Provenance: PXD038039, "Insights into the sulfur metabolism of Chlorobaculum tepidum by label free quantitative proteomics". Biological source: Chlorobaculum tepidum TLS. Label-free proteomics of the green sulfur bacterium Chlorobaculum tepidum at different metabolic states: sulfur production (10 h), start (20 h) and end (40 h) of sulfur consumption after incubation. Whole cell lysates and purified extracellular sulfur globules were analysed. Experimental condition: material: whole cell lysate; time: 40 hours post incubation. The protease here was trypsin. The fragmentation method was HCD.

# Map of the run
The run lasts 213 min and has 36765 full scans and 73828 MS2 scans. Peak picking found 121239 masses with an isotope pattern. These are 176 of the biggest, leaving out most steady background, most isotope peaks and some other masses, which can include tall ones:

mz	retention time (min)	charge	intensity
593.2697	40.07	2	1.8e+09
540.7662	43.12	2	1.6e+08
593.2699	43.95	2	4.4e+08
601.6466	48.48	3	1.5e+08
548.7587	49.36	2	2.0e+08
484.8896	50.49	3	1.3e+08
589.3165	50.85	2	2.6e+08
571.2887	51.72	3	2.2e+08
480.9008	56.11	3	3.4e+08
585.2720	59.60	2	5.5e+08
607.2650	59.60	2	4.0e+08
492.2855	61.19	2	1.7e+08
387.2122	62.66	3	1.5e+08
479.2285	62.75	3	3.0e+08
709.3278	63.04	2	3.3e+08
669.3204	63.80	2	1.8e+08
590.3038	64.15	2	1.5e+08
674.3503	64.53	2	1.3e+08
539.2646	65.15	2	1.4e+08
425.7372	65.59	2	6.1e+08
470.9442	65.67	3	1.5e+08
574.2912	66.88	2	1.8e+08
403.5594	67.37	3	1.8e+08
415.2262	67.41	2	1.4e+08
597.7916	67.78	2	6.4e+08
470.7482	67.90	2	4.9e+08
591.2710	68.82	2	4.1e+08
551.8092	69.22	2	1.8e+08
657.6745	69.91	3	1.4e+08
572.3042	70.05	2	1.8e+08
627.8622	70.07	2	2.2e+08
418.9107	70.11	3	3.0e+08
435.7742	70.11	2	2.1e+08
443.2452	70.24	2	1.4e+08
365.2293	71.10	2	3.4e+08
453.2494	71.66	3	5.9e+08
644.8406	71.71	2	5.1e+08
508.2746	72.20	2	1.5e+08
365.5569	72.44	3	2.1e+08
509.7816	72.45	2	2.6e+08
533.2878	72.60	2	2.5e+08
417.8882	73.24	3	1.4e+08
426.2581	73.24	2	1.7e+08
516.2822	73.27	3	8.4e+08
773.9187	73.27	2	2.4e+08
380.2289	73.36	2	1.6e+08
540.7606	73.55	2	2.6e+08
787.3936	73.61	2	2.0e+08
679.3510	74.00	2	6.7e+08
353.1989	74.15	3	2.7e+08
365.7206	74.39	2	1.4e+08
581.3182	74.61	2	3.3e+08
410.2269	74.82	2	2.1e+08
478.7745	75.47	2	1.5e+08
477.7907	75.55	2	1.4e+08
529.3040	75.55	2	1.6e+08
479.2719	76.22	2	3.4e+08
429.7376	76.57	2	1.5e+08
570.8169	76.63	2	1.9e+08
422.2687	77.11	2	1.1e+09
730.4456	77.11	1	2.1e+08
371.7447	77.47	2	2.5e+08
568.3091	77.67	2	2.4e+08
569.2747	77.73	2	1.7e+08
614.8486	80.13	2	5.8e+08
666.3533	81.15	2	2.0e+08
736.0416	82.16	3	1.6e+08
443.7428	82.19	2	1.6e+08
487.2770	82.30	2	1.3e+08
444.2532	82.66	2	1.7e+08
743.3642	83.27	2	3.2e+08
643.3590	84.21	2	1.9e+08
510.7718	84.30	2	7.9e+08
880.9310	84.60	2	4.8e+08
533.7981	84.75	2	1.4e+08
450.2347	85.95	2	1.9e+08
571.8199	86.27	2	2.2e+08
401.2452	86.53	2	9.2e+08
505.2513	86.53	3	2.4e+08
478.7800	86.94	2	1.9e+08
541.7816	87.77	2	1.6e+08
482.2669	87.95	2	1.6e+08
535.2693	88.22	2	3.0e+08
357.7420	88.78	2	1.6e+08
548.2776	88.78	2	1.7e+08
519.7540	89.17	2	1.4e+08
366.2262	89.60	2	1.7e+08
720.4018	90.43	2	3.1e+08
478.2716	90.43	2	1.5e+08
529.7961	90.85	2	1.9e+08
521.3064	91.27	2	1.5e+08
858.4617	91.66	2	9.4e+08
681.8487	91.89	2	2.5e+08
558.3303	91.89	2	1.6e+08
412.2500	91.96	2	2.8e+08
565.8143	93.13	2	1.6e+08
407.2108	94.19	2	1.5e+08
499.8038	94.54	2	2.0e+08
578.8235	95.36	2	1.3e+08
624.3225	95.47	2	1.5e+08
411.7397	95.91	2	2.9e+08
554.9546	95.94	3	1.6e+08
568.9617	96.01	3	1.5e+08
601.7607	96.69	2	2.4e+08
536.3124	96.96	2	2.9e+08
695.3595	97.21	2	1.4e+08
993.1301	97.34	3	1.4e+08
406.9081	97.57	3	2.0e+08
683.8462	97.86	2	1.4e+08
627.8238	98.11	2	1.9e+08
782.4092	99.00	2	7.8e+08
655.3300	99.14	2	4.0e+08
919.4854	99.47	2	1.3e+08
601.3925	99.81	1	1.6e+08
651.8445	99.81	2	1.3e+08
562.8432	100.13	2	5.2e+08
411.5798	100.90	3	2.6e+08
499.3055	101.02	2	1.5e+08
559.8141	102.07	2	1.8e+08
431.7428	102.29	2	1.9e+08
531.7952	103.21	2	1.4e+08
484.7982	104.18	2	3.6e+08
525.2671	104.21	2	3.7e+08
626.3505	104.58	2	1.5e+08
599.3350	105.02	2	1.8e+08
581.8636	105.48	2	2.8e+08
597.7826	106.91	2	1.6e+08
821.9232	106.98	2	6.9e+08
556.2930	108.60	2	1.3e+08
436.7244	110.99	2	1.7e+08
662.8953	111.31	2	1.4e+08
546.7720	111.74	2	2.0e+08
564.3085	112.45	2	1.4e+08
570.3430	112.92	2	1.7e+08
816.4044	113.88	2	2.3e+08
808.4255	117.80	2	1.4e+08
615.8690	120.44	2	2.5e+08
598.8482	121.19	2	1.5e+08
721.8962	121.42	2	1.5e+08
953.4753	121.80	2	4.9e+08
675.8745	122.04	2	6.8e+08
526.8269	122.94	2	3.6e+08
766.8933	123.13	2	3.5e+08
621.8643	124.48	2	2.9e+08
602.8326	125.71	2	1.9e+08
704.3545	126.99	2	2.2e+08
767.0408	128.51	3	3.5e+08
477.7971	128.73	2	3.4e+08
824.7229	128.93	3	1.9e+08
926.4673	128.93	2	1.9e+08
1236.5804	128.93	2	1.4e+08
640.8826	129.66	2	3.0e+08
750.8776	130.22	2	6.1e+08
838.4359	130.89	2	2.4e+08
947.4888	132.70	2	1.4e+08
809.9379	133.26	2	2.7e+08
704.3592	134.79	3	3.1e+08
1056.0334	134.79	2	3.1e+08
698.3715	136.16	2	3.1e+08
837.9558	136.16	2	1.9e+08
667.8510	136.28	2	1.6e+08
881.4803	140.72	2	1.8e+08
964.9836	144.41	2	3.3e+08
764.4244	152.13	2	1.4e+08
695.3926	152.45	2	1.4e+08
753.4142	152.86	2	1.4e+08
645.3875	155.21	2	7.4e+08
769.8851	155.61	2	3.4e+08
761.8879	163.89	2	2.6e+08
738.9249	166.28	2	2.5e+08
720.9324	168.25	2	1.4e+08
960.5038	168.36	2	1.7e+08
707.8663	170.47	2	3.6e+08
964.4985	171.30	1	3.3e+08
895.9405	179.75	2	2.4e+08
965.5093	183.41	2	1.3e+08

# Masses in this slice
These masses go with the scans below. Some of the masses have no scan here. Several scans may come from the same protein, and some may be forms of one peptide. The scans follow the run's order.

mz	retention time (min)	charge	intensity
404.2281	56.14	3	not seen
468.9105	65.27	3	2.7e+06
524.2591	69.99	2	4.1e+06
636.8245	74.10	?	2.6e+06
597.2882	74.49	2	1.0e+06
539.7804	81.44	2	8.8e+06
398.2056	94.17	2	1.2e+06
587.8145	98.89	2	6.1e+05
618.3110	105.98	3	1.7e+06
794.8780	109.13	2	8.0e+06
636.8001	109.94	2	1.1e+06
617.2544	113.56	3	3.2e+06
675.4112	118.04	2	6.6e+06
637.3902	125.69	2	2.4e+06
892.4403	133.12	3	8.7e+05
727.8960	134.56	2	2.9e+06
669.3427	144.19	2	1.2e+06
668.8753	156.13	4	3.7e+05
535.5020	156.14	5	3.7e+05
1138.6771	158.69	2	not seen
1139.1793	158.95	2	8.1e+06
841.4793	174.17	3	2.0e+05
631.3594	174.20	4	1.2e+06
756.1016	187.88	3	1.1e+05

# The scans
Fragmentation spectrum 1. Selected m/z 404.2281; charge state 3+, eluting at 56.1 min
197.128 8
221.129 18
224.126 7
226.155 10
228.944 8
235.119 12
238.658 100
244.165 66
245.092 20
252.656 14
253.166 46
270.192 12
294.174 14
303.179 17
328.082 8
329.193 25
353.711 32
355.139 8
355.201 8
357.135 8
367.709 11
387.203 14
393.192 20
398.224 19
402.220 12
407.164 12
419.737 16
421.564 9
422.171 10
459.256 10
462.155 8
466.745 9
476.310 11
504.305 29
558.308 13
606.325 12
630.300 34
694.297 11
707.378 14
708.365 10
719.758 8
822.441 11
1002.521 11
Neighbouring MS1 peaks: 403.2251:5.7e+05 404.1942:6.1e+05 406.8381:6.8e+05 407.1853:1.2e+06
Interpreted peaks: 244.165 -> y2, 459.256 -> y4, 606.325 -> y5, 707.378 -> y6, 270.192 -> b2, 504.305 -> b4, 252.656 -> b4++, 303.179 -> b5++, 226.155 -> y2-H2O, 355.201 -> y3-NH3, 221.129 -> y4-H2O++, 253.166 -> b2-NH3, 294.174 -> b5-H2O++, 367.709 -> b6-H2O++, 476.310 -> a4, 398.224 -> prec-H2O+++
Leading candidate: LRPHTFSQPK
Assignment confidence: very strong
Next best: none close
Source protein: Glucose-1-phosphate thymidylyltransferase, putative (CT0727, Q8KEG2)

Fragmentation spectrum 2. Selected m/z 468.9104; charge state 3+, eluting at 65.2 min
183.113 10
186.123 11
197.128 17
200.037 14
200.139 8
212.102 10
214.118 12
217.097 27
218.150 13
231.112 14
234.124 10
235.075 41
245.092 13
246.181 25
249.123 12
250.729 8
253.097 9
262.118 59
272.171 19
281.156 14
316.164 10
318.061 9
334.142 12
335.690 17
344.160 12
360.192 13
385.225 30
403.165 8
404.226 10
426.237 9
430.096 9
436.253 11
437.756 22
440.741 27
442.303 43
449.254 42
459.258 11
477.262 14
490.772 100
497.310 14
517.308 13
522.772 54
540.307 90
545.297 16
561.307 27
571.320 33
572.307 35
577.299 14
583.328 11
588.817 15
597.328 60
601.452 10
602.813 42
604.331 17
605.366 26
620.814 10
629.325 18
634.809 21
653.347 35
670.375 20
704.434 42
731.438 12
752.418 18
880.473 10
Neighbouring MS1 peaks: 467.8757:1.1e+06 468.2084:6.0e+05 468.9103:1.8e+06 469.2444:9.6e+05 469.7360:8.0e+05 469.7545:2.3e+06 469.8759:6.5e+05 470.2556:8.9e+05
Interpreted peaks: 272.171 -> y2, 670.375 -> y6, 335.690 -> y6++, 385.225 -> y7++, 449.254 -> y8++, 522.772 -> y9++, 572.307 -> y10++, 629.325 -> y11++, 262.118 -> b2, 653.347 -> y6-NH3, 752.418 -> y7-NH3, 880.473 -> y8-NH3, 440.741 -> y8-NH3++, 490.772 -> y9-CH4SO++, 540.307 -> y10-CH4SO++, 597.328 -> y11-CH4SO++, 620.814 -> y11-NH3++, 245.092 -> b2-NH3, 344.160 -> b3-NH3, 234.124 -> a2
Leading candidate: FNVM(+15.99)QVGQGRPR
Assignment confidence: very strong
Next best: none close
Source protein: Uncharacterized protein (CT0681, Q8KEK7)
Looks chimeric with: SM(+15.99)VYPVVK (2+), giving 235.075 -> b2, 246.181 -> y2, 334.142 -> b3, 442.303 -> y4, 605.366 -> y5, 704.434 -> y6

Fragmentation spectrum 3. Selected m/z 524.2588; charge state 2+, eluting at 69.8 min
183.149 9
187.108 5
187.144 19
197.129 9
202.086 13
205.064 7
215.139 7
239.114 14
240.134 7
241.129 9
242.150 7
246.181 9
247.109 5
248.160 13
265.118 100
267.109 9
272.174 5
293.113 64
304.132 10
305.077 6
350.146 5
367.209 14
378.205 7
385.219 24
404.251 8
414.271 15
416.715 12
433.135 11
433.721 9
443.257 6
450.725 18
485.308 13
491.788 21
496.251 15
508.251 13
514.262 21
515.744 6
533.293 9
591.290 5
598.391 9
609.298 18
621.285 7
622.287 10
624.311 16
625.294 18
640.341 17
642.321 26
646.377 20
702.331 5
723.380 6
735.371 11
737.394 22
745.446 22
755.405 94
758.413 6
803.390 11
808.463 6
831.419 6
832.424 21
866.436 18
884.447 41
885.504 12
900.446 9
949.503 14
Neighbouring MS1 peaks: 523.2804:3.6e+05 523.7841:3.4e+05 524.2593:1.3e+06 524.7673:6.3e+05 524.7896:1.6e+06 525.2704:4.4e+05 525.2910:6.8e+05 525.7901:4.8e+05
Interpreted peaks: 803.390 -> y7, 900.446 -> y8, 450.725 -> y8++, 515.744 -> prec-NH3++
Leading candidate: FPDANLENK
Assignment confidence: strong
Next best: none close
Source protein: CRISPR-associated endonuclease Cas1 2 (cas1-2, Q8KB21)
Looks chimeric with: VGM(+15.99)VLEGTVK (2+), giving 246.181 -> y2, 304.132 -> b3, 404.251 -> y4, 533.293 -> y5, 646.377 -> y6, 745.446 -> y7, 949.503 -> y9

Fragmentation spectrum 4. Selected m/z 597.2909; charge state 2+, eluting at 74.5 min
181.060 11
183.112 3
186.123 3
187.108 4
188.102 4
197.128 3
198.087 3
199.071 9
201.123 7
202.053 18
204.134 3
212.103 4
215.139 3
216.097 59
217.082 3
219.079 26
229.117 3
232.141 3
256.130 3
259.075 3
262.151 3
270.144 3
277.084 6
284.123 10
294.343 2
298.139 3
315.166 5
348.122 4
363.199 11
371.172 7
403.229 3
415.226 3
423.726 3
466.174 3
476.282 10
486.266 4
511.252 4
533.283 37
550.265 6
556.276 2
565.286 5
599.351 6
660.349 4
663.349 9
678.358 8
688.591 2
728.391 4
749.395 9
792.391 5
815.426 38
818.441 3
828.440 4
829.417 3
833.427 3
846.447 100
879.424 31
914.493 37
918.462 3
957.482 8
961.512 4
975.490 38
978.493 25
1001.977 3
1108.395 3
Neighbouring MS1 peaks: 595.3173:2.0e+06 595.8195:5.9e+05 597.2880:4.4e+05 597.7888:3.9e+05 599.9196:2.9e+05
Interpreted peaks: 403.229 -> y3, 550.265 -> y4, 663.349 -> y5, 792.391 -> y6, 879.424 -> y7, 978.493 -> y8, 216.097 -> b2, 315.166 -> b3, 486.266 -> y4-CH4SO, 599.351 -> y5-CH4SO, 728.391 -> y6-CH4SO, 815.426 -> y7-CH4SO, 914.493 -> y8-CH4SO, 198.087 -> b2-H2O, 199.071 -> b2-NH3, 298.139 -> b3-NH3, 188.102 -> a2
Leading candidate: SQVSEIM(+15.99)LDR
Assignment confidence: strong
Next best: none close
Source protein: Glucose-1-phosphate thymidylyltransferase, putative (CT0727, Q8KEG2)

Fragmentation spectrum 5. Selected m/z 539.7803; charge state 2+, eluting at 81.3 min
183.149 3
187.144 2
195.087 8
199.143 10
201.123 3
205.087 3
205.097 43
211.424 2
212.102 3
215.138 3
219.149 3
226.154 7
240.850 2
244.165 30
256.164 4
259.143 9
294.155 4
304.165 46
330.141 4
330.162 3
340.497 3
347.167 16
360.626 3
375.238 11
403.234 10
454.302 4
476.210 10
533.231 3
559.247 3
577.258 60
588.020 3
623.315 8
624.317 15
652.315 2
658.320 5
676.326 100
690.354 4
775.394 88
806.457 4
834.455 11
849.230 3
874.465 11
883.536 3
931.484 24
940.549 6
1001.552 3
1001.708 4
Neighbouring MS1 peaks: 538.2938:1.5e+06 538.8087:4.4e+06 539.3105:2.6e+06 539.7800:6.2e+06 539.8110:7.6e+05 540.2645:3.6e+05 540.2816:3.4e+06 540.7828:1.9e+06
Interpreted peaks: 347.167 -> y3, 476.210 -> y4, 577.258 -> y5, 676.326 -> y6, 775.394 -> y7, 874.465 -> y8, 931.484 -> y9, 205.097 -> b2, 304.165 -> b3, 403.234 -> b4, 330.141 -> y3-NH3, 559.247 -> y5-H2O, 658.320 -> y6-H2O, 375.238 -> a4, 199.143 -> VV internal, 201.123 -> VT internal, 256.164 -> GVV internal
Leading candidate: FGVVVTEGDR
Assignment confidence: very strong
Next best: none close
Source protein: Glucose-1-phosphate thymidylyltransferase, putative (CT0727, Q8KEG2)

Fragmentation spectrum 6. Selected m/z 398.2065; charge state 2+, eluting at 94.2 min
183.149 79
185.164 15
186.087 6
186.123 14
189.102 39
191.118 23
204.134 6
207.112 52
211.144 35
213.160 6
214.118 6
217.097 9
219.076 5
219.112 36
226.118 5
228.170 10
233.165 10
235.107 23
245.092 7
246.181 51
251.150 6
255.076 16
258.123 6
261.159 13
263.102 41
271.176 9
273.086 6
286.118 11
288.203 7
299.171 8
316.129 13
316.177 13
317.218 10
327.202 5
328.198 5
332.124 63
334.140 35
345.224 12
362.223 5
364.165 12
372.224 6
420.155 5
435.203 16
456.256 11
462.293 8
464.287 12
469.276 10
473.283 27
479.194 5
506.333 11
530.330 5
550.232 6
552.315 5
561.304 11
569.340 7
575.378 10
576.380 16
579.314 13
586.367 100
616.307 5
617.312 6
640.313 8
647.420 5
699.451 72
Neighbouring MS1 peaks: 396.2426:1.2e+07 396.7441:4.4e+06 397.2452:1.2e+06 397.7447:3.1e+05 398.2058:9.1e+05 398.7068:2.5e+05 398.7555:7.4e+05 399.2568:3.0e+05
Interpreted peaks: 246.181 -> y2, 317.218 -> y3, 464.287 -> y4, 579.314 -> y5, 217.097 -> b2, 332.124 -> b3, 479.194 -> b4, 550.232 -> b5, 228.170 -> y2-H2O, 561.304 -> y5-H2O, 189.102 -> a2
Leading candidate: S(-18.01)FDFAVK
Assignment confidence: moderate
Next best: SFD(-18.01)FAVK (very weak)
The peaks do not settle the modification site.
Source protein: Chlorosome envelope protein D (csmD, H2VFJ4)

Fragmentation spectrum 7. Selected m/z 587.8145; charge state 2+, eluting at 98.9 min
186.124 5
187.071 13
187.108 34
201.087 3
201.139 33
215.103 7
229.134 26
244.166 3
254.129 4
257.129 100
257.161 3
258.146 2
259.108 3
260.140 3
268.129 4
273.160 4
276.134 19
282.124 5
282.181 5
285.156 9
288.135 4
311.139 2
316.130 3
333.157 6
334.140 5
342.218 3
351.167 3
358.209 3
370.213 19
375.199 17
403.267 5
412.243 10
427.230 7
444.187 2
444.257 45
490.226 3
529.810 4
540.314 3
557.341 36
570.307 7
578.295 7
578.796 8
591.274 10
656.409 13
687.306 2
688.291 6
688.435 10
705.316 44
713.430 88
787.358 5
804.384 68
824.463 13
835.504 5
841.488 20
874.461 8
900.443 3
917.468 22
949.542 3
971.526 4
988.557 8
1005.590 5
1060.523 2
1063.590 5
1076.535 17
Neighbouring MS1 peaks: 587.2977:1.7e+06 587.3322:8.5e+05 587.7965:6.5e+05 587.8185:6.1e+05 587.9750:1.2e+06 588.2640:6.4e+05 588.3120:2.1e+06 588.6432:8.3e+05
Interpreted peaks: 444.257 -> y4, 557.341 -> y5, 656.409 -> y6, 713.430 -> y7, 841.488 -> y8, 988.557 -> y9, 187.071 -> b2, 334.140 -> b3, 427.230 -> y4-NH3, 540.314 -> y5-NH3, 824.463 -> y8-NH3, 412.243 -> y8-H2O++, 971.526 -> y9-NH3, 316.130 -> b3-H2O, 444.187 -> b4-H2O, 285.156 -> QGV internal, 333.157 -> FQG internal
Leading candidate: GEFQGVLPTAR
Assignment confidence: very strong
Next best: none close
Source protein: Uncharacterized protein (CT0681, Q8KEK7)

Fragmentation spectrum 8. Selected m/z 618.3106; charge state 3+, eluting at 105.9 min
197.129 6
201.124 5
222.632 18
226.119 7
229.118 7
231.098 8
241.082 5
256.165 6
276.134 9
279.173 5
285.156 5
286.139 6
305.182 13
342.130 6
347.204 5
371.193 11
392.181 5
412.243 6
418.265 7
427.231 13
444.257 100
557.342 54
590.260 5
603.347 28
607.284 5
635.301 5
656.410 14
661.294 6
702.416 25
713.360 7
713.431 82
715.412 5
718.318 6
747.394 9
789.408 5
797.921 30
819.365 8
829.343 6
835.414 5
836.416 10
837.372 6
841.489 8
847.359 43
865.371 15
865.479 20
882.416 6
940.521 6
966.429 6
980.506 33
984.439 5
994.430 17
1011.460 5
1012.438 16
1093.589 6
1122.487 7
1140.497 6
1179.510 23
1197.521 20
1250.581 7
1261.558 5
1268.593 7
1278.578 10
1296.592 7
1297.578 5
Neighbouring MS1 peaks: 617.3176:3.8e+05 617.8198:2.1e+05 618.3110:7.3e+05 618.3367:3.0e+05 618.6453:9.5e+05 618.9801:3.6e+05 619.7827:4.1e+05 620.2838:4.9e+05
Compared with scan 7, the neutral mass is about 678.30 Da heavier. Shared peaks include scan 7's y4, y5, y6, y7 and y8. Shifted by that mass: that scan's b2 to 865.371 (b7 here), b3 to 1012.438 (b8 here).
Interpreted peaks: 347.204 -> y3, 444.257 -> y4, 222.632 -> y4++, 557.342 -> y5, 279.173 -> y5++, 656.410 -> y6, 713.431 -> y7, 841.489 -> y8, 747.394 -> y13++, 797.921 -> y14++, 865.371 -> b7, 1012.438 -> b8, 1140.497 -> b9, 1197.521 -> b10, 1296.592 -> b11, 427.231 -> y4-NH3, 412.243 -> y8-H2O++, 789.408 -> y14-NH3++, 241.082 -> b2-H2O, 342.130 -> b3-H2O, 661.294 -> b5-H2O, 718.318 -> b6-H2O, 847.359 -> b7-H2O, 994.430 -> b8-H2O, 1122.487 -> b9-H2O, 1179.510 -> b10-H2O, 590.260 -> b10-H2O++, 1278.578 -> b11-H2O, 231.098 -> a2, 837.372 -> a7, 984.439 -> a8, 1268.593 -> a11, 276.134 -> FQ internal, 285.156 -> QGV internal
Leading candidate: EETYRGEFQGVLPTAR
Assignment confidence: very strong
Next best: none close
Source protein: Uncharacterized protein (CT0681, Q8KEK7)
Looks chimeric with: AALDYVGQITGK (2+), giving 256.165 -> b3, 305.182 -> y3, 371.193 -> b4, 418.265 -> y4, 603.347 -> y6, 702.416 -> y7, 865.479 -> y8, 980.506 -> y9, 1093.589 -> y10

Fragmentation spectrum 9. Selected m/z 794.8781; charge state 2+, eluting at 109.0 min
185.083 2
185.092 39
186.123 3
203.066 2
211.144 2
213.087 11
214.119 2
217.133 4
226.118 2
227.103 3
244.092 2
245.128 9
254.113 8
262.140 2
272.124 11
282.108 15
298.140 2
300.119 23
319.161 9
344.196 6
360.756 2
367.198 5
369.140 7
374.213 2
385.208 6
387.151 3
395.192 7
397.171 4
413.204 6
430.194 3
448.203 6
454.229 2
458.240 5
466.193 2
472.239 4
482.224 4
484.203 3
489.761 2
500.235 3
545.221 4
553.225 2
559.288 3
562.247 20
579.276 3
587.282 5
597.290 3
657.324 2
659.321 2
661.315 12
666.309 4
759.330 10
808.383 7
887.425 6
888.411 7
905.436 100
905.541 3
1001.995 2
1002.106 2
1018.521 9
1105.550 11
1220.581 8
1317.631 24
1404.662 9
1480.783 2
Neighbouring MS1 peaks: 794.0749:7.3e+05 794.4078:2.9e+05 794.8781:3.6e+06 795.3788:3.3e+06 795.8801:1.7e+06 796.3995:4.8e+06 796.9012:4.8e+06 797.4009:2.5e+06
Interpreted peaks: 262.140 -> y2, 319.161 -> y3, 448.203 -> y4, 562.247 -> y5, 661.315 -> y6, 808.383 -> y7, 905.436 -> y8, 1018.521 -> y9, 1105.550 -> y10, 1220.581 -> y11, 1317.631 -> y12, 659.321 -> y12++, 1404.662 -> y13, 185.092 -> b2, 272.124 -> b3, 484.203 -> b5, 430.194 -> y4-H2O, 545.221 -> y5-NH3, 887.425 -> y8-H2O, 888.411 -> y8-NH3, 254.113 -> b3-H2O, 466.193 -> b5-H2O, 553.225 -> b6-H2O, 666.309 -> b7-H2O, 186.123 -> VN-CO internal, 203.066 -> DS internal, 211.144 -> LP internal, 213.087 -> PD internal, 214.119 -> VN internal, 217.133 -> PF-CO internal, 244.092 -> NE internal, 245.128 -> PF internal, 282.108 -> SPD-H2O internal, 300.119 -> SPD internal, 344.196 -> PFV internal, 387.151 -> SPDS internal, 397.171 -> PSPD internal, 413.204 -> PDSL internal, 458.240 -> PFVN internal, 587.282 -> PFVNE internal, 597.290 -> PSPDSL internal, 657.324 -> PDSLPF internal
Leading candidate: SPSPDSLPFVNEGDK
Assignment confidence: very strong
Next best: none close
Source protein: Biotin carboxyl carrier protein of acetyl-CoA carboxylase (accB, Q8KG12)

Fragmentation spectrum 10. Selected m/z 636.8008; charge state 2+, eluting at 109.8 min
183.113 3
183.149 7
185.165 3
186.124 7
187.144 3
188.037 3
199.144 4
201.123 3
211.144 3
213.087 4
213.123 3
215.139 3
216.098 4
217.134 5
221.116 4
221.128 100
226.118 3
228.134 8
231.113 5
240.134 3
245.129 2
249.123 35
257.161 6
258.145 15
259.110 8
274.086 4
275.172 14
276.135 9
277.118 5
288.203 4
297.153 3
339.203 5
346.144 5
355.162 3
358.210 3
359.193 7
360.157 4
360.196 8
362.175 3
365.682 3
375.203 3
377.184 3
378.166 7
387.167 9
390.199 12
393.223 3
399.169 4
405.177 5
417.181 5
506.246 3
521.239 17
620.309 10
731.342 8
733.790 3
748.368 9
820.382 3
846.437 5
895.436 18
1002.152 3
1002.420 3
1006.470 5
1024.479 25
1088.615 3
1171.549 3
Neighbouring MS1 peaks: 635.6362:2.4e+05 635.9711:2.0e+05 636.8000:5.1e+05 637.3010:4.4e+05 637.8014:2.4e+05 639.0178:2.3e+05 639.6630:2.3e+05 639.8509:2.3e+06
Interpreted peaks: 275.172 -> y2, 390.199 -> y3, 521.239 -> y4, 620.309 -> y5, 748.368 -> y6, 895.436 -> y7, 1024.479 -> y8, 1171.549 -> y9, 249.123 -> b2, 378.166 -> b3, 257.161 -> y2-H2O, 258.145 -> y2-NH3, 731.342 -> y6-NH3, 365.682 -> y6-H2O++, 1006.470 -> y8-H2O, 231.113 -> b2-H2O, 360.157 -> b3-H2O, 221.128 -> a2, 228.134 -> QV internal, 259.110 -> FE-H2O internal, 276.135 -> FQ internal, 277.118 -> FE internal, 346.144 -> VMD internal, 375.203 -> FQV internal, 387.167 -> EFQ-H2O internal, 405.177 -> EFQ internal, 506.246 -> FQVM internal
Leading candidate: TFEFQVMDQK
Assignment confidence: very strong
Next best: none close
Source protein: Uncharacterized protein (CT0681, Q8KEK7)

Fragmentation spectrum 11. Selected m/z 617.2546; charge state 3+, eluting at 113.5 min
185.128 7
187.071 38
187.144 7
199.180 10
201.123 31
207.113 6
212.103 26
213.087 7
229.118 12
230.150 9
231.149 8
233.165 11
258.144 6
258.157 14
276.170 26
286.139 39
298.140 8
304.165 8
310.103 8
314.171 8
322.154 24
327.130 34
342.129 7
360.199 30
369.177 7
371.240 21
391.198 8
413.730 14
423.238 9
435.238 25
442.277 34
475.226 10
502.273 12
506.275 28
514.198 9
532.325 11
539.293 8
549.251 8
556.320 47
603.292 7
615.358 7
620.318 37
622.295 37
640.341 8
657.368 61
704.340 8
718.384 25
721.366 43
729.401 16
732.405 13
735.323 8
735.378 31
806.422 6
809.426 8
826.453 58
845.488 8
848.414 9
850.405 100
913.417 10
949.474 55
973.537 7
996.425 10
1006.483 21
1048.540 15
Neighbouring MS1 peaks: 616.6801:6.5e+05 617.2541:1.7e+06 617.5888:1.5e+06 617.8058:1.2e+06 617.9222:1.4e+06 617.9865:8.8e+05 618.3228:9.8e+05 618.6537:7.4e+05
Interpreted peaks: no ion series assigned
Leading candidate: unassigned

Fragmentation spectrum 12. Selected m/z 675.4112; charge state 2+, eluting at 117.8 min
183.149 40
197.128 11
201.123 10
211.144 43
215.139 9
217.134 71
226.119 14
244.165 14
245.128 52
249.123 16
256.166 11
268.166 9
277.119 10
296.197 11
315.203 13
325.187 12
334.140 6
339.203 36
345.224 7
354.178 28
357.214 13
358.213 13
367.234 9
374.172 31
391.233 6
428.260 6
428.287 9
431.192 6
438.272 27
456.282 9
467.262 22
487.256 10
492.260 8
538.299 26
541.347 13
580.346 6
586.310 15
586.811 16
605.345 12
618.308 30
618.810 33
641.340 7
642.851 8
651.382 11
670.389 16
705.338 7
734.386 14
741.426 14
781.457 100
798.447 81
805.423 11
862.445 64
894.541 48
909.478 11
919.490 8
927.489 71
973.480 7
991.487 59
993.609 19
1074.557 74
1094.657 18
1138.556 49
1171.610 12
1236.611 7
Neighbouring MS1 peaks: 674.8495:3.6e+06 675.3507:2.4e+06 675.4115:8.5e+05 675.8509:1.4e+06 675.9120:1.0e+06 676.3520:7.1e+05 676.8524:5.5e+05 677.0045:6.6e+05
Interpreted peaks: 244.165 -> y2, 315.203 -> y3, 428.287 -> y4, 781.457 -> y7, 391.233 -> y7++, 894.541 -> y8, 993.609 -> y9, 1094.657 -> y10, 256.166 -> b3, 357.214 -> b4, 456.282 -> b5, 339.203 -> b4-H2O, 438.272 -> b5-H2O, 354.178 -> PQQ internal, 467.262 -> LPQQ internal, 538.299 -> PQQIA internal
Leading candidate: AALTVLPQQIAPK
Assignment confidence: very strong
Next best: none close
Source protein: Uncharacterized protein (CT0681, Q8KEK7)
Looks chimeric with: LPFEGAEIM(+15.99)VAR (2+), giving 211.144 -> b2, 345.224 -> y3, 358.213 -> b3, 487.256 -> b4, 492.260 -> y4, 605.345 -> y5, 734.386 -> y6, 805.423 -> y7, 862.445 -> y8, 991.487 -> y9, 1138.556 -> y10

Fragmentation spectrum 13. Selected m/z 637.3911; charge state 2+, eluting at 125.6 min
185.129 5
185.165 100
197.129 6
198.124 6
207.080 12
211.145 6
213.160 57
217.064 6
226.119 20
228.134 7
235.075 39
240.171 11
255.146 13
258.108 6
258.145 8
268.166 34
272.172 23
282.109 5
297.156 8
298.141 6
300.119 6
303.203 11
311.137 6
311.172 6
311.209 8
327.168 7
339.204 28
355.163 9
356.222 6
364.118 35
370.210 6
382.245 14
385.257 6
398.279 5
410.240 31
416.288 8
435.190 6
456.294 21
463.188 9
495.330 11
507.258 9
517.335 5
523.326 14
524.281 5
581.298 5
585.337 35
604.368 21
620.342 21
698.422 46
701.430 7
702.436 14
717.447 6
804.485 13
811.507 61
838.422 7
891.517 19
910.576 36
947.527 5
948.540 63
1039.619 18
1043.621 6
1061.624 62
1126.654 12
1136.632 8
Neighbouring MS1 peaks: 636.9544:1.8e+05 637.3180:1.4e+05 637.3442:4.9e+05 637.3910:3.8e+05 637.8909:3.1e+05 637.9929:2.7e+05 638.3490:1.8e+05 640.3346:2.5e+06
Interpreted peaks: 303.203 -> y3, 416.288 -> y4, 517.335 -> y5, 604.368 -> y6, 717.447 -> y7, 804.485 -> y8, 891.517 -> y9, 948.540 -> y10, 1061.624 -> y11, 213.160 -> b2, 398.279 -> y4-H2O, 1043.621 -> y11-H2O, 185.165 -> a2, 258.145 -> LGS internal
Leading candidate: LVLGSSISTLGVK
Assignment confidence: very strong
Next best: none close
Source protein: Glucose-1-phosphate thymidylyltransferase, putative (CT0727, Q8KEG2)
Looks chimeric with: M(+15.99)SEVLLEALPR (2+), giving 235.075 -> b2, 272.172 -> y2, 364.118 -> b3, 385.257 -> y3, 456.294 -> y4, 463.188 -> b4, 585.337 -> y5, 698.422 -> y6, 811.507 -> y7, 910.576 -> y8, 1039.619 -> y9, 1126.654 -> y10

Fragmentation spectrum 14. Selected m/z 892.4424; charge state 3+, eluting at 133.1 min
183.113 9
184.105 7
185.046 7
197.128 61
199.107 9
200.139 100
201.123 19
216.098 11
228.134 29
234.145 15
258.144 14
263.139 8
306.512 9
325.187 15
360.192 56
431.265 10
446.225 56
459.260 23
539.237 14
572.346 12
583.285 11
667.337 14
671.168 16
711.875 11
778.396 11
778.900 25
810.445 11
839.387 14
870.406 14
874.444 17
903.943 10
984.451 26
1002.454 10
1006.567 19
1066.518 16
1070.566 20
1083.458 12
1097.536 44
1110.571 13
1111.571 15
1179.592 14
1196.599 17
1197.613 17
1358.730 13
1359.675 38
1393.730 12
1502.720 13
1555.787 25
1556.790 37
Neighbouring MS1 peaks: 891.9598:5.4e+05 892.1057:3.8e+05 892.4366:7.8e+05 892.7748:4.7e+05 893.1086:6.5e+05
Interpreted peaks: 667.337 -> y5, 839.387 -> y7, 1066.518 -> y9, 1179.592 -> y10, 1502.720 -> y13, 201.123 -> b2, 183.113 -> b2-H2O
Leading candidate: SIVGNNAIVSAM(+15.99)GHELNIGDYSEIR
Assignment confidence: strong
Next best: none close
Source protein: Glucose-1-phosphate thymidylyltransferase, putative (CT0727, Q8KEG2)

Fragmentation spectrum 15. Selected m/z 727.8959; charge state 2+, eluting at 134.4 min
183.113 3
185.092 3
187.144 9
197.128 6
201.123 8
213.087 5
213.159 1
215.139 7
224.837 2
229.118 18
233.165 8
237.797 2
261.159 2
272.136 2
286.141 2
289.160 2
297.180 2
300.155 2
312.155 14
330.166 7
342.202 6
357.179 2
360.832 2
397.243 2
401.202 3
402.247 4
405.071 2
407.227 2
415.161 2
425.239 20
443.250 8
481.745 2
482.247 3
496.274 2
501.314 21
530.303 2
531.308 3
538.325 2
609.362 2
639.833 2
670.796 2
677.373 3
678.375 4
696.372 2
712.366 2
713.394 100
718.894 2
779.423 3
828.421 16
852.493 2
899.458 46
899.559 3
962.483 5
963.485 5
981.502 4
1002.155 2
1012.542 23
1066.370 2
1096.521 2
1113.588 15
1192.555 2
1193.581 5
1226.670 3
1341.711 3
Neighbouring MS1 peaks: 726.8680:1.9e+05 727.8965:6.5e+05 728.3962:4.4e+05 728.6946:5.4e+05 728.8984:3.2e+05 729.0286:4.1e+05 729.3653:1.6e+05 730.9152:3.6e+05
Interpreted peaks: 289.160 -> y2, 402.247 -> y3, 501.314 -> y4, 713.394 -> y6, 828.421 -> y7, 899.458 -> y8, 1012.542 -> y9, 1113.588 -> y10, 1226.670 -> y11, 1341.711 -> y12, 229.118 -> b2, 342.202 -> b3, 443.250 -> b4, 272.136 -> y2-NH3, 696.372 -> y6-NH3, 425.239 -> b4-H2O, 538.325 -> b5-H2O, 609.362 -> b6-H2O, 201.123 -> a2, 718.894 -> prec-H2O++, 185.092 -> DP-CO internal, 187.144 -> LT-CO internal, 197.128 -> LT-H2O internal, 213.087 -> DP internal, 213.159 -> VL internal, 215.139 -> LT internal, 300.155 -> IAD internal, 312.155 -> PDV internal, 330.166 -> DLT internal, 401.202 -> TIAD internal
Leading candidate: IDLTIADPDVLNR
Assignment confidence: very strong
Next best: none close
Source protein: Uncharacterized protein (CT0681, Q8KEK7)

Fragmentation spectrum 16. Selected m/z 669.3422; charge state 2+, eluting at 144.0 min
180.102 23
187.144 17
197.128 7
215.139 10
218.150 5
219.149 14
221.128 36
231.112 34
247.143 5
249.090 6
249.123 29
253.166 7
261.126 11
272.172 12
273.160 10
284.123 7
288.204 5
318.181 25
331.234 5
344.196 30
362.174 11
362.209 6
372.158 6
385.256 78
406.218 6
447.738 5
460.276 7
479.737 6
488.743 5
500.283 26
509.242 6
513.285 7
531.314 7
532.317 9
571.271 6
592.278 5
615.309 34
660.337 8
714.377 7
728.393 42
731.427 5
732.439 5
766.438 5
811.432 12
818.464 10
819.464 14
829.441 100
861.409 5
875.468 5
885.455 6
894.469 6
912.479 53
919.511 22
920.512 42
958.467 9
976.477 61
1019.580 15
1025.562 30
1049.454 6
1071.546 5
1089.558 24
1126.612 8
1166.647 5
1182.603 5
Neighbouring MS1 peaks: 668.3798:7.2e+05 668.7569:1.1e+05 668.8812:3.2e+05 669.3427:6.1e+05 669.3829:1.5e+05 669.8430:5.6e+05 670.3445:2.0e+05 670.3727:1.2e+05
Interpreted peaks: 272.172 -> y2, 385.256 -> y3, 500.283 -> y4, 615.309 -> y5, 728.393 -> y6, 829.441 -> y7, 976.477 -> y8, 488.743 -> y8++, 1089.558 -> y9, 249.123 -> b2, 362.209 -> b3, 509.242 -> b4, 811.432 -> y7-H2O, 406.218 -> y7-H2O++, 912.479 -> y8-CH4SO, 958.467 -> y8-H2O, 479.737 -> y8-H2O++, 1025.562 -> y9-CH4SO, 1071.546 -> y9-H2O, 1126.612 -> y10-CH4SO, 231.112 -> b2-H2O, 344.196 -> b3-H2O, 592.278 -> b5-H2O, 221.128 -> a2, 660.337 -> prec-H2O++, 187.144 -> TL-CO internal, 197.128 -> TL-H2O internal, 215.139 -> TL internal, 249.090 -> M(+15.99)T internal, 261.126 -> LM(+15.99) internal, 362.174 -> TLM(+15.99) internal
Leading candidate: FTLM(+15.99)TLDDLRP
Assignment confidence: very strong
Next best: none close
Source protein: Uncharacterized protein (CT0681, Q8KEK7)
Looks chimeric with: GLFVTSSIAEIAK (2+), giving 218.150 -> y2, 318.181 -> b3, 331.234 -> y3, 460.276 -> y4, 531.314 -> y5, 731.427 -> y7, 818.464 -> y8, 919.511 -> y9

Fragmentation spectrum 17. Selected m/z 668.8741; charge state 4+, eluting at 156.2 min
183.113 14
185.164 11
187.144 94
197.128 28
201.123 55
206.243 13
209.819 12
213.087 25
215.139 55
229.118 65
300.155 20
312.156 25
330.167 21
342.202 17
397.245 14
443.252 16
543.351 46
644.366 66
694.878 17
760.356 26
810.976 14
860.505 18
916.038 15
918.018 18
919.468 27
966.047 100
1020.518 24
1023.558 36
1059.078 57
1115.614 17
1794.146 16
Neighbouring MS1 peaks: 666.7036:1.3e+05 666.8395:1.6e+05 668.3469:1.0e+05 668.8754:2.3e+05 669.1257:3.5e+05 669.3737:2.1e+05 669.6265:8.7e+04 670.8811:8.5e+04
Relative to scan 15, this peptide measures about 1217.69 Da heavier. Recurring here: scan 15's b2, b3 and b4.
Interpreted peaks: 543.351 -> y5, 966.047 -> y16++, 644.366 -> y16+++, 1023.558 -> y17++, 1059.078 -> y18++, 1115.614 -> y19++, 229.118 -> b2, 342.202 -> b3, 443.252 -> b4, 215.139 -> y4-NH3++, 201.123 -> a2, 197.128 -> PV internal, 213.087 -> DP internal, 300.155 -> IAD internal, 312.156 -> PDV internal, 330.167 -> DLT internal, 397.245 -> PVTV internal
Leading candidate: IDLTIADPDVLNREWLHKPVTVK
Assignment confidence: strong
Next best: none close
Source protein: Uncharacterized protein (CT0681, Q8KEK7)

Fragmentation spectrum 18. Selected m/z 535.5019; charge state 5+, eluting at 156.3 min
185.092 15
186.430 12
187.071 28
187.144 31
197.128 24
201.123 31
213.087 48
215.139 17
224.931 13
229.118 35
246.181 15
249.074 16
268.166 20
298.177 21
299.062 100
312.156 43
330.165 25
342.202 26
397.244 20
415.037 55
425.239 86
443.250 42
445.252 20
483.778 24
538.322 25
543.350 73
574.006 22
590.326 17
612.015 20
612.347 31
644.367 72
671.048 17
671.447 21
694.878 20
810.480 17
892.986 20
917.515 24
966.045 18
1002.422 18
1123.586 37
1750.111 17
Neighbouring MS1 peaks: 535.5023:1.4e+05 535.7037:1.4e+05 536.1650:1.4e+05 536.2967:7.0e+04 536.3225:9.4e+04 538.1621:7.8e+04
Interpreted peaks: 246.181 -> y2, 543.350 -> y5, 671.447 -> y6, 917.515 -> y15++, 612.015 -> y15+++, 966.045 -> y16++, 644.367 -> y16+++, 229.118 -> b2, 342.202 -> b3, 443.250 -> b4, 215.139 -> y4-NH3++, 425.239 -> b4-H2O, 538.322 -> b5-H2O, 201.123 -> a2, 185.092 -> DP-CO internal, 187.071 -> AD internal, 197.128 -> PV internal, 213.087 -> DP internal, 298.177 -> PVT internal, 312.156 -> PDV internal, 330.165 -> DLT internal, 397.244 -> PVTV internal, 612.347 -> y15+++ iso1
Leading candidate: IDLTIADPDVLNREWLHKPVTVK isolated at M+1
Assignment confidence: strong
Next best: none close
Source protein: Uncharacterized protein (CT0681, Q8KEK7)

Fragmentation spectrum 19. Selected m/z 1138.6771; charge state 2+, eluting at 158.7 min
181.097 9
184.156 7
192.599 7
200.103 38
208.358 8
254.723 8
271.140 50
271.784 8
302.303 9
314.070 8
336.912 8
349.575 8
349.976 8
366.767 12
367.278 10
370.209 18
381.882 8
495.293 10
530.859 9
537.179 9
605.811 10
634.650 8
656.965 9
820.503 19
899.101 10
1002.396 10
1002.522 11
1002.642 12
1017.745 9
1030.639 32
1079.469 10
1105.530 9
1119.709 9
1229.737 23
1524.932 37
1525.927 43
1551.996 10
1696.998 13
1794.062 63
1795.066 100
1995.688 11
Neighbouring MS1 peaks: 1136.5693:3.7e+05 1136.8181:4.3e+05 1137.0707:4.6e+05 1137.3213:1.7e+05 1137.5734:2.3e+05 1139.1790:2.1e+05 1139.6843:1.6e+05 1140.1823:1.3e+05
Interpreted peaks: 820.503 -> y8, 1030.639 -> y10, 1229.737 -> y12, 1524.932 -> y15, 1696.998 -> y17, 1794.062 -> y18, 200.103 -> b2, 271.140 -> b3, 370.209 -> b4, 495.293 -> PVVAQ internal, 1525.927 -> y15 iso1, 1795.066 -> y18 iso1
Leading candidate: AQAVLPTAPVVAQPIPAPLPAVR
Assignment confidence: strong
Next best: none close
Source protein: Biotin carboxyl carrier protein of acetyl-CoA carboxylase (accB, Q8KG12)

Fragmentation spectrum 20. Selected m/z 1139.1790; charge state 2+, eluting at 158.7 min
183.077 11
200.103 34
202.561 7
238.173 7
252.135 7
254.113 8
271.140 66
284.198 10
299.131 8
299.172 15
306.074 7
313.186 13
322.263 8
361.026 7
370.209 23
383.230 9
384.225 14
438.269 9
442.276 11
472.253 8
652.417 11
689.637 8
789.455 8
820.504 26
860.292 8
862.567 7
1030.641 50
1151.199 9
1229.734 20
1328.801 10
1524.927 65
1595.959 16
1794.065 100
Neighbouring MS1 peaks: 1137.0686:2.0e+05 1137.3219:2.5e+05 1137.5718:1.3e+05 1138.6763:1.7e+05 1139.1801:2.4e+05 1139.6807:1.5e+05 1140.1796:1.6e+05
Interpreted peaks: 442.276 -> y4, 652.417 -> y6, 820.504 -> y8, 1030.641 -> y10, 1229.734 -> y12, 1328.801 -> y13, 1524.927 -> y15, 1595.959 -> y16, 1794.065 -> y18, 200.103 -> b2, 271.140 -> b3, 370.209 -> b4, 183.077 -> b2-NH3, 254.113 -> b3-NH3, 284.198 -> AVL internal, 299.172 -> QAV internal, 383.230 -> LPTA internal
Leading candidate: AQAVLPTAPVVAQPIPAPLPAVR isolated at M+1
Assignment confidence: very strong
Next best: none close
Source protein: Biotin carboxyl carrier protein of acetyl-CoA carboxylase (accB, Q8KG12)

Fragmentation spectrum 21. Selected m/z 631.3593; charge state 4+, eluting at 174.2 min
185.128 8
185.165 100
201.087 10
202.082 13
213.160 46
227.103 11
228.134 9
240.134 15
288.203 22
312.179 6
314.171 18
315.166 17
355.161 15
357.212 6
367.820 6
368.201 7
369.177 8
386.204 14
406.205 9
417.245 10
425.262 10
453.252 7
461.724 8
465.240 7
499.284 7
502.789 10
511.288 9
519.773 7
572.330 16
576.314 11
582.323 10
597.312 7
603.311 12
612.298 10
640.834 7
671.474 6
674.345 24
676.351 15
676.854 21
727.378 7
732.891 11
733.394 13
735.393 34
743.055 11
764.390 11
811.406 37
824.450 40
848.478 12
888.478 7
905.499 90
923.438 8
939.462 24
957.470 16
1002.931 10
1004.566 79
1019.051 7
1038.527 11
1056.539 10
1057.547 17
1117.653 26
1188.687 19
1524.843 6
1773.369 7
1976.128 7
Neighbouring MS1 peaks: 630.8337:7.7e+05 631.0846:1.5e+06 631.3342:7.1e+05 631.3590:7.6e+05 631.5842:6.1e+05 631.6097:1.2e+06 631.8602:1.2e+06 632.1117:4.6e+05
Interpreted peaks: 312.179 -> y2, 425.262 -> y3, 572.330 -> y4, 735.393 -> y5, 368.201 -> y5++, 848.478 -> y6, 905.499 -> y7, 453.252 -> y7++, 1004.566 -> y8, 502.789 -> y8++, 1117.653 -> y9, 1188.687 -> y10, 213.160 -> b2, 824.450 -> b7, 888.478 -> y7-NH3, 185.165 -> a2, 185.128 -> LA internal, 202.082 -> SN internal, 227.103 -> PE internal, 228.134 -> NL internal, 315.166 -> SNL internal, 355.161 -> PEQ internal, 357.212 -> VEK internal, 386.204 -> SNLA internal, 511.288 -> PVSNL internal, 582.323 -> PVSNLA internal
Leading candidate: LVEKPEQPVSNLAIVGLYFLHR
Assignment confidence: very strong
Next best: none close
Source protein: Glucose-1-phosphate thymidylyltransferase, putative (CT0727, Q8KEG2)
Looks chimeric with: IVEGPM(+15.99)KDAVIAELVQHAADELR (4+), giving 288.203 -> y2, 417.245 -> y3, 603.311 -> y5, 674.345 -> y6, 811.406 -> y7, 939.462 -> y8, 957.470 -> b9, 1038.527 -> y9, 1056.539 -> b10

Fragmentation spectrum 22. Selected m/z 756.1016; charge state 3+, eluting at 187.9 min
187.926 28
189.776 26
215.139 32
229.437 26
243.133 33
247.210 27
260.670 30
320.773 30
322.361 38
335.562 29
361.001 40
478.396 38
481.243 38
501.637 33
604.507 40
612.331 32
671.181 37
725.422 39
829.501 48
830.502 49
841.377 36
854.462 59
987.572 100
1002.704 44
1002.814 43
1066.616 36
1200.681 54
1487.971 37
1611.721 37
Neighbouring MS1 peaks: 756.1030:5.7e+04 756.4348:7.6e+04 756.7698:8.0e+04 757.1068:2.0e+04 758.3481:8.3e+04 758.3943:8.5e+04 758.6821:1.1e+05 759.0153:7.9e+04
Interpreted peaks: 829.501 -> y7, 987.572 -> y9, 1200.681 -> y11, 243.133 -> b2, 612.331 -> b5, 725.422 -> b6, 854.462 -> b7, 1066.616 -> b9, 481.243 -> b4-H2O, 215.139 -> a2, 830.502 -> y7 iso1
Leading candidate: EIQQLIEIVNVSALDEVIIK
Assignment confidence: strong
Next best: none close
Source protein: Biotin carboxyl carrier protein of acetyl-CoA carboxylase (accB, Q8KG12)

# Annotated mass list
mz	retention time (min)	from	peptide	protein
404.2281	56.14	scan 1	LRPHTFSQPK	Glucose-1-phosphate thymidylyltransferase, putative (Q8KEG2)
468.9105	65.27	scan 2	FNVM(+15.99)QVGQGRPR	Uncharacterized protein (Q8KEK7)
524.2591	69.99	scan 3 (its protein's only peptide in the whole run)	FPDANLENK	cas1-2 (rests on one peptide)
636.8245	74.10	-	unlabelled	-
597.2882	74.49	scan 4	SQVSEIM(+15.99)LDR	Glucose-1-phosphate thymidylyltransferase, putative (Q8KEG2)
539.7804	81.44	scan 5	FGVVVTEGDR	Glucose-1-phosphate thymidylyltransferase, putative (Q8KEG2)
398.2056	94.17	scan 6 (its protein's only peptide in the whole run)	S(-18.01)FDFAVK (site uncertain)	csmD (rests on one peptide)
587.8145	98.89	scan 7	GEFQGVLPTAR	Uncharacterized protein (Q8KEK7)
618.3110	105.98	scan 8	EETYRGEFQGVLPTAR	Uncharacterized protein (Q8KEK7)
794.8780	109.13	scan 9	SPSPDSLPFVNEGDK	accB
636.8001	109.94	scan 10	TFEFQVMDQK	Uncharacterized protein (Q8KEK7)
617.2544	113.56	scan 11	unlabelled	-
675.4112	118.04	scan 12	AALTVLPQQIAPK	Uncharacterized protein (Q8KEK7)
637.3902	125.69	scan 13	LVLGSSISTLGVK	Glucose-1-phosphate thymidylyltransferase, putative (Q8KEG2)
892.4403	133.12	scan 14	SIVGNNAIVSAM(+15.99)GHELNIGDYSEIR	Glucose-1-phosphate thymidylyltransferase, putative (Q8KEG2)
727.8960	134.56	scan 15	IDLTIADPDVLNR	Uncharacterized protein (Q8KEK7)
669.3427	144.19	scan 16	FTLM(+15.99)TLDDLRP	Uncharacterized protein (Q8KEK7)
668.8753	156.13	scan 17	IDLTIADPDVLNREWLHKPVTVK	Uncharacterized protein (Q8KEK7)
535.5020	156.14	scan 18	IDLTIADPDVLNREWLHKPVTVK isolated at M+1	Uncharacterized protein (Q8KEK7)
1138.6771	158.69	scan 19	AQAVLPTAPVVAQPIPAPLPAVR	accB
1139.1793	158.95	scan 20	AQAVLPTAPVVAQPIPAPLPAVR isolated at M+1	accB
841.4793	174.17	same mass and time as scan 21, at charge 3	LVEKPEQPVSNLAIVGLYFLHR	Glucose-1-phosphate thymidylyltransferase, putative (Q8KEG2)
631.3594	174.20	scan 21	LVEKPEQPVSNLAIVGLYFLHR	Glucose-1-phosphate thymidylyltransferase, putative (Q8KEG2)
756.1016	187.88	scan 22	EIQQLIEIVNVSALDEVIIK	accB

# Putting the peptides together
- Scans 1, 4, 5, 13, 14 and 21: 6 peptides of Glucose-1-phosphate thymidylyltransferase, putative (CT0727, Q8KEG2). These scans cover residues 14-23, 115-127, 135-144, 148-169 and 289-323 of its 325 residues.
- Scans 2, 7, 8, 10, 12, 15, 16, 17 and 18: 8 peptides of Uncharacterized protein (CT0681, Q8KEK7). These scans cover residues 67-79, 251-276 and 283-328 of its 328 residues.
- Scans 9, 19, 20 and 22: 3 peptides of Biotin carboxyl carrier protein of acetyl-CoA carboxylase (accB, Q8KG12). These scans cover residues 5-24, 39-61 and 94-108 of its 157 residues.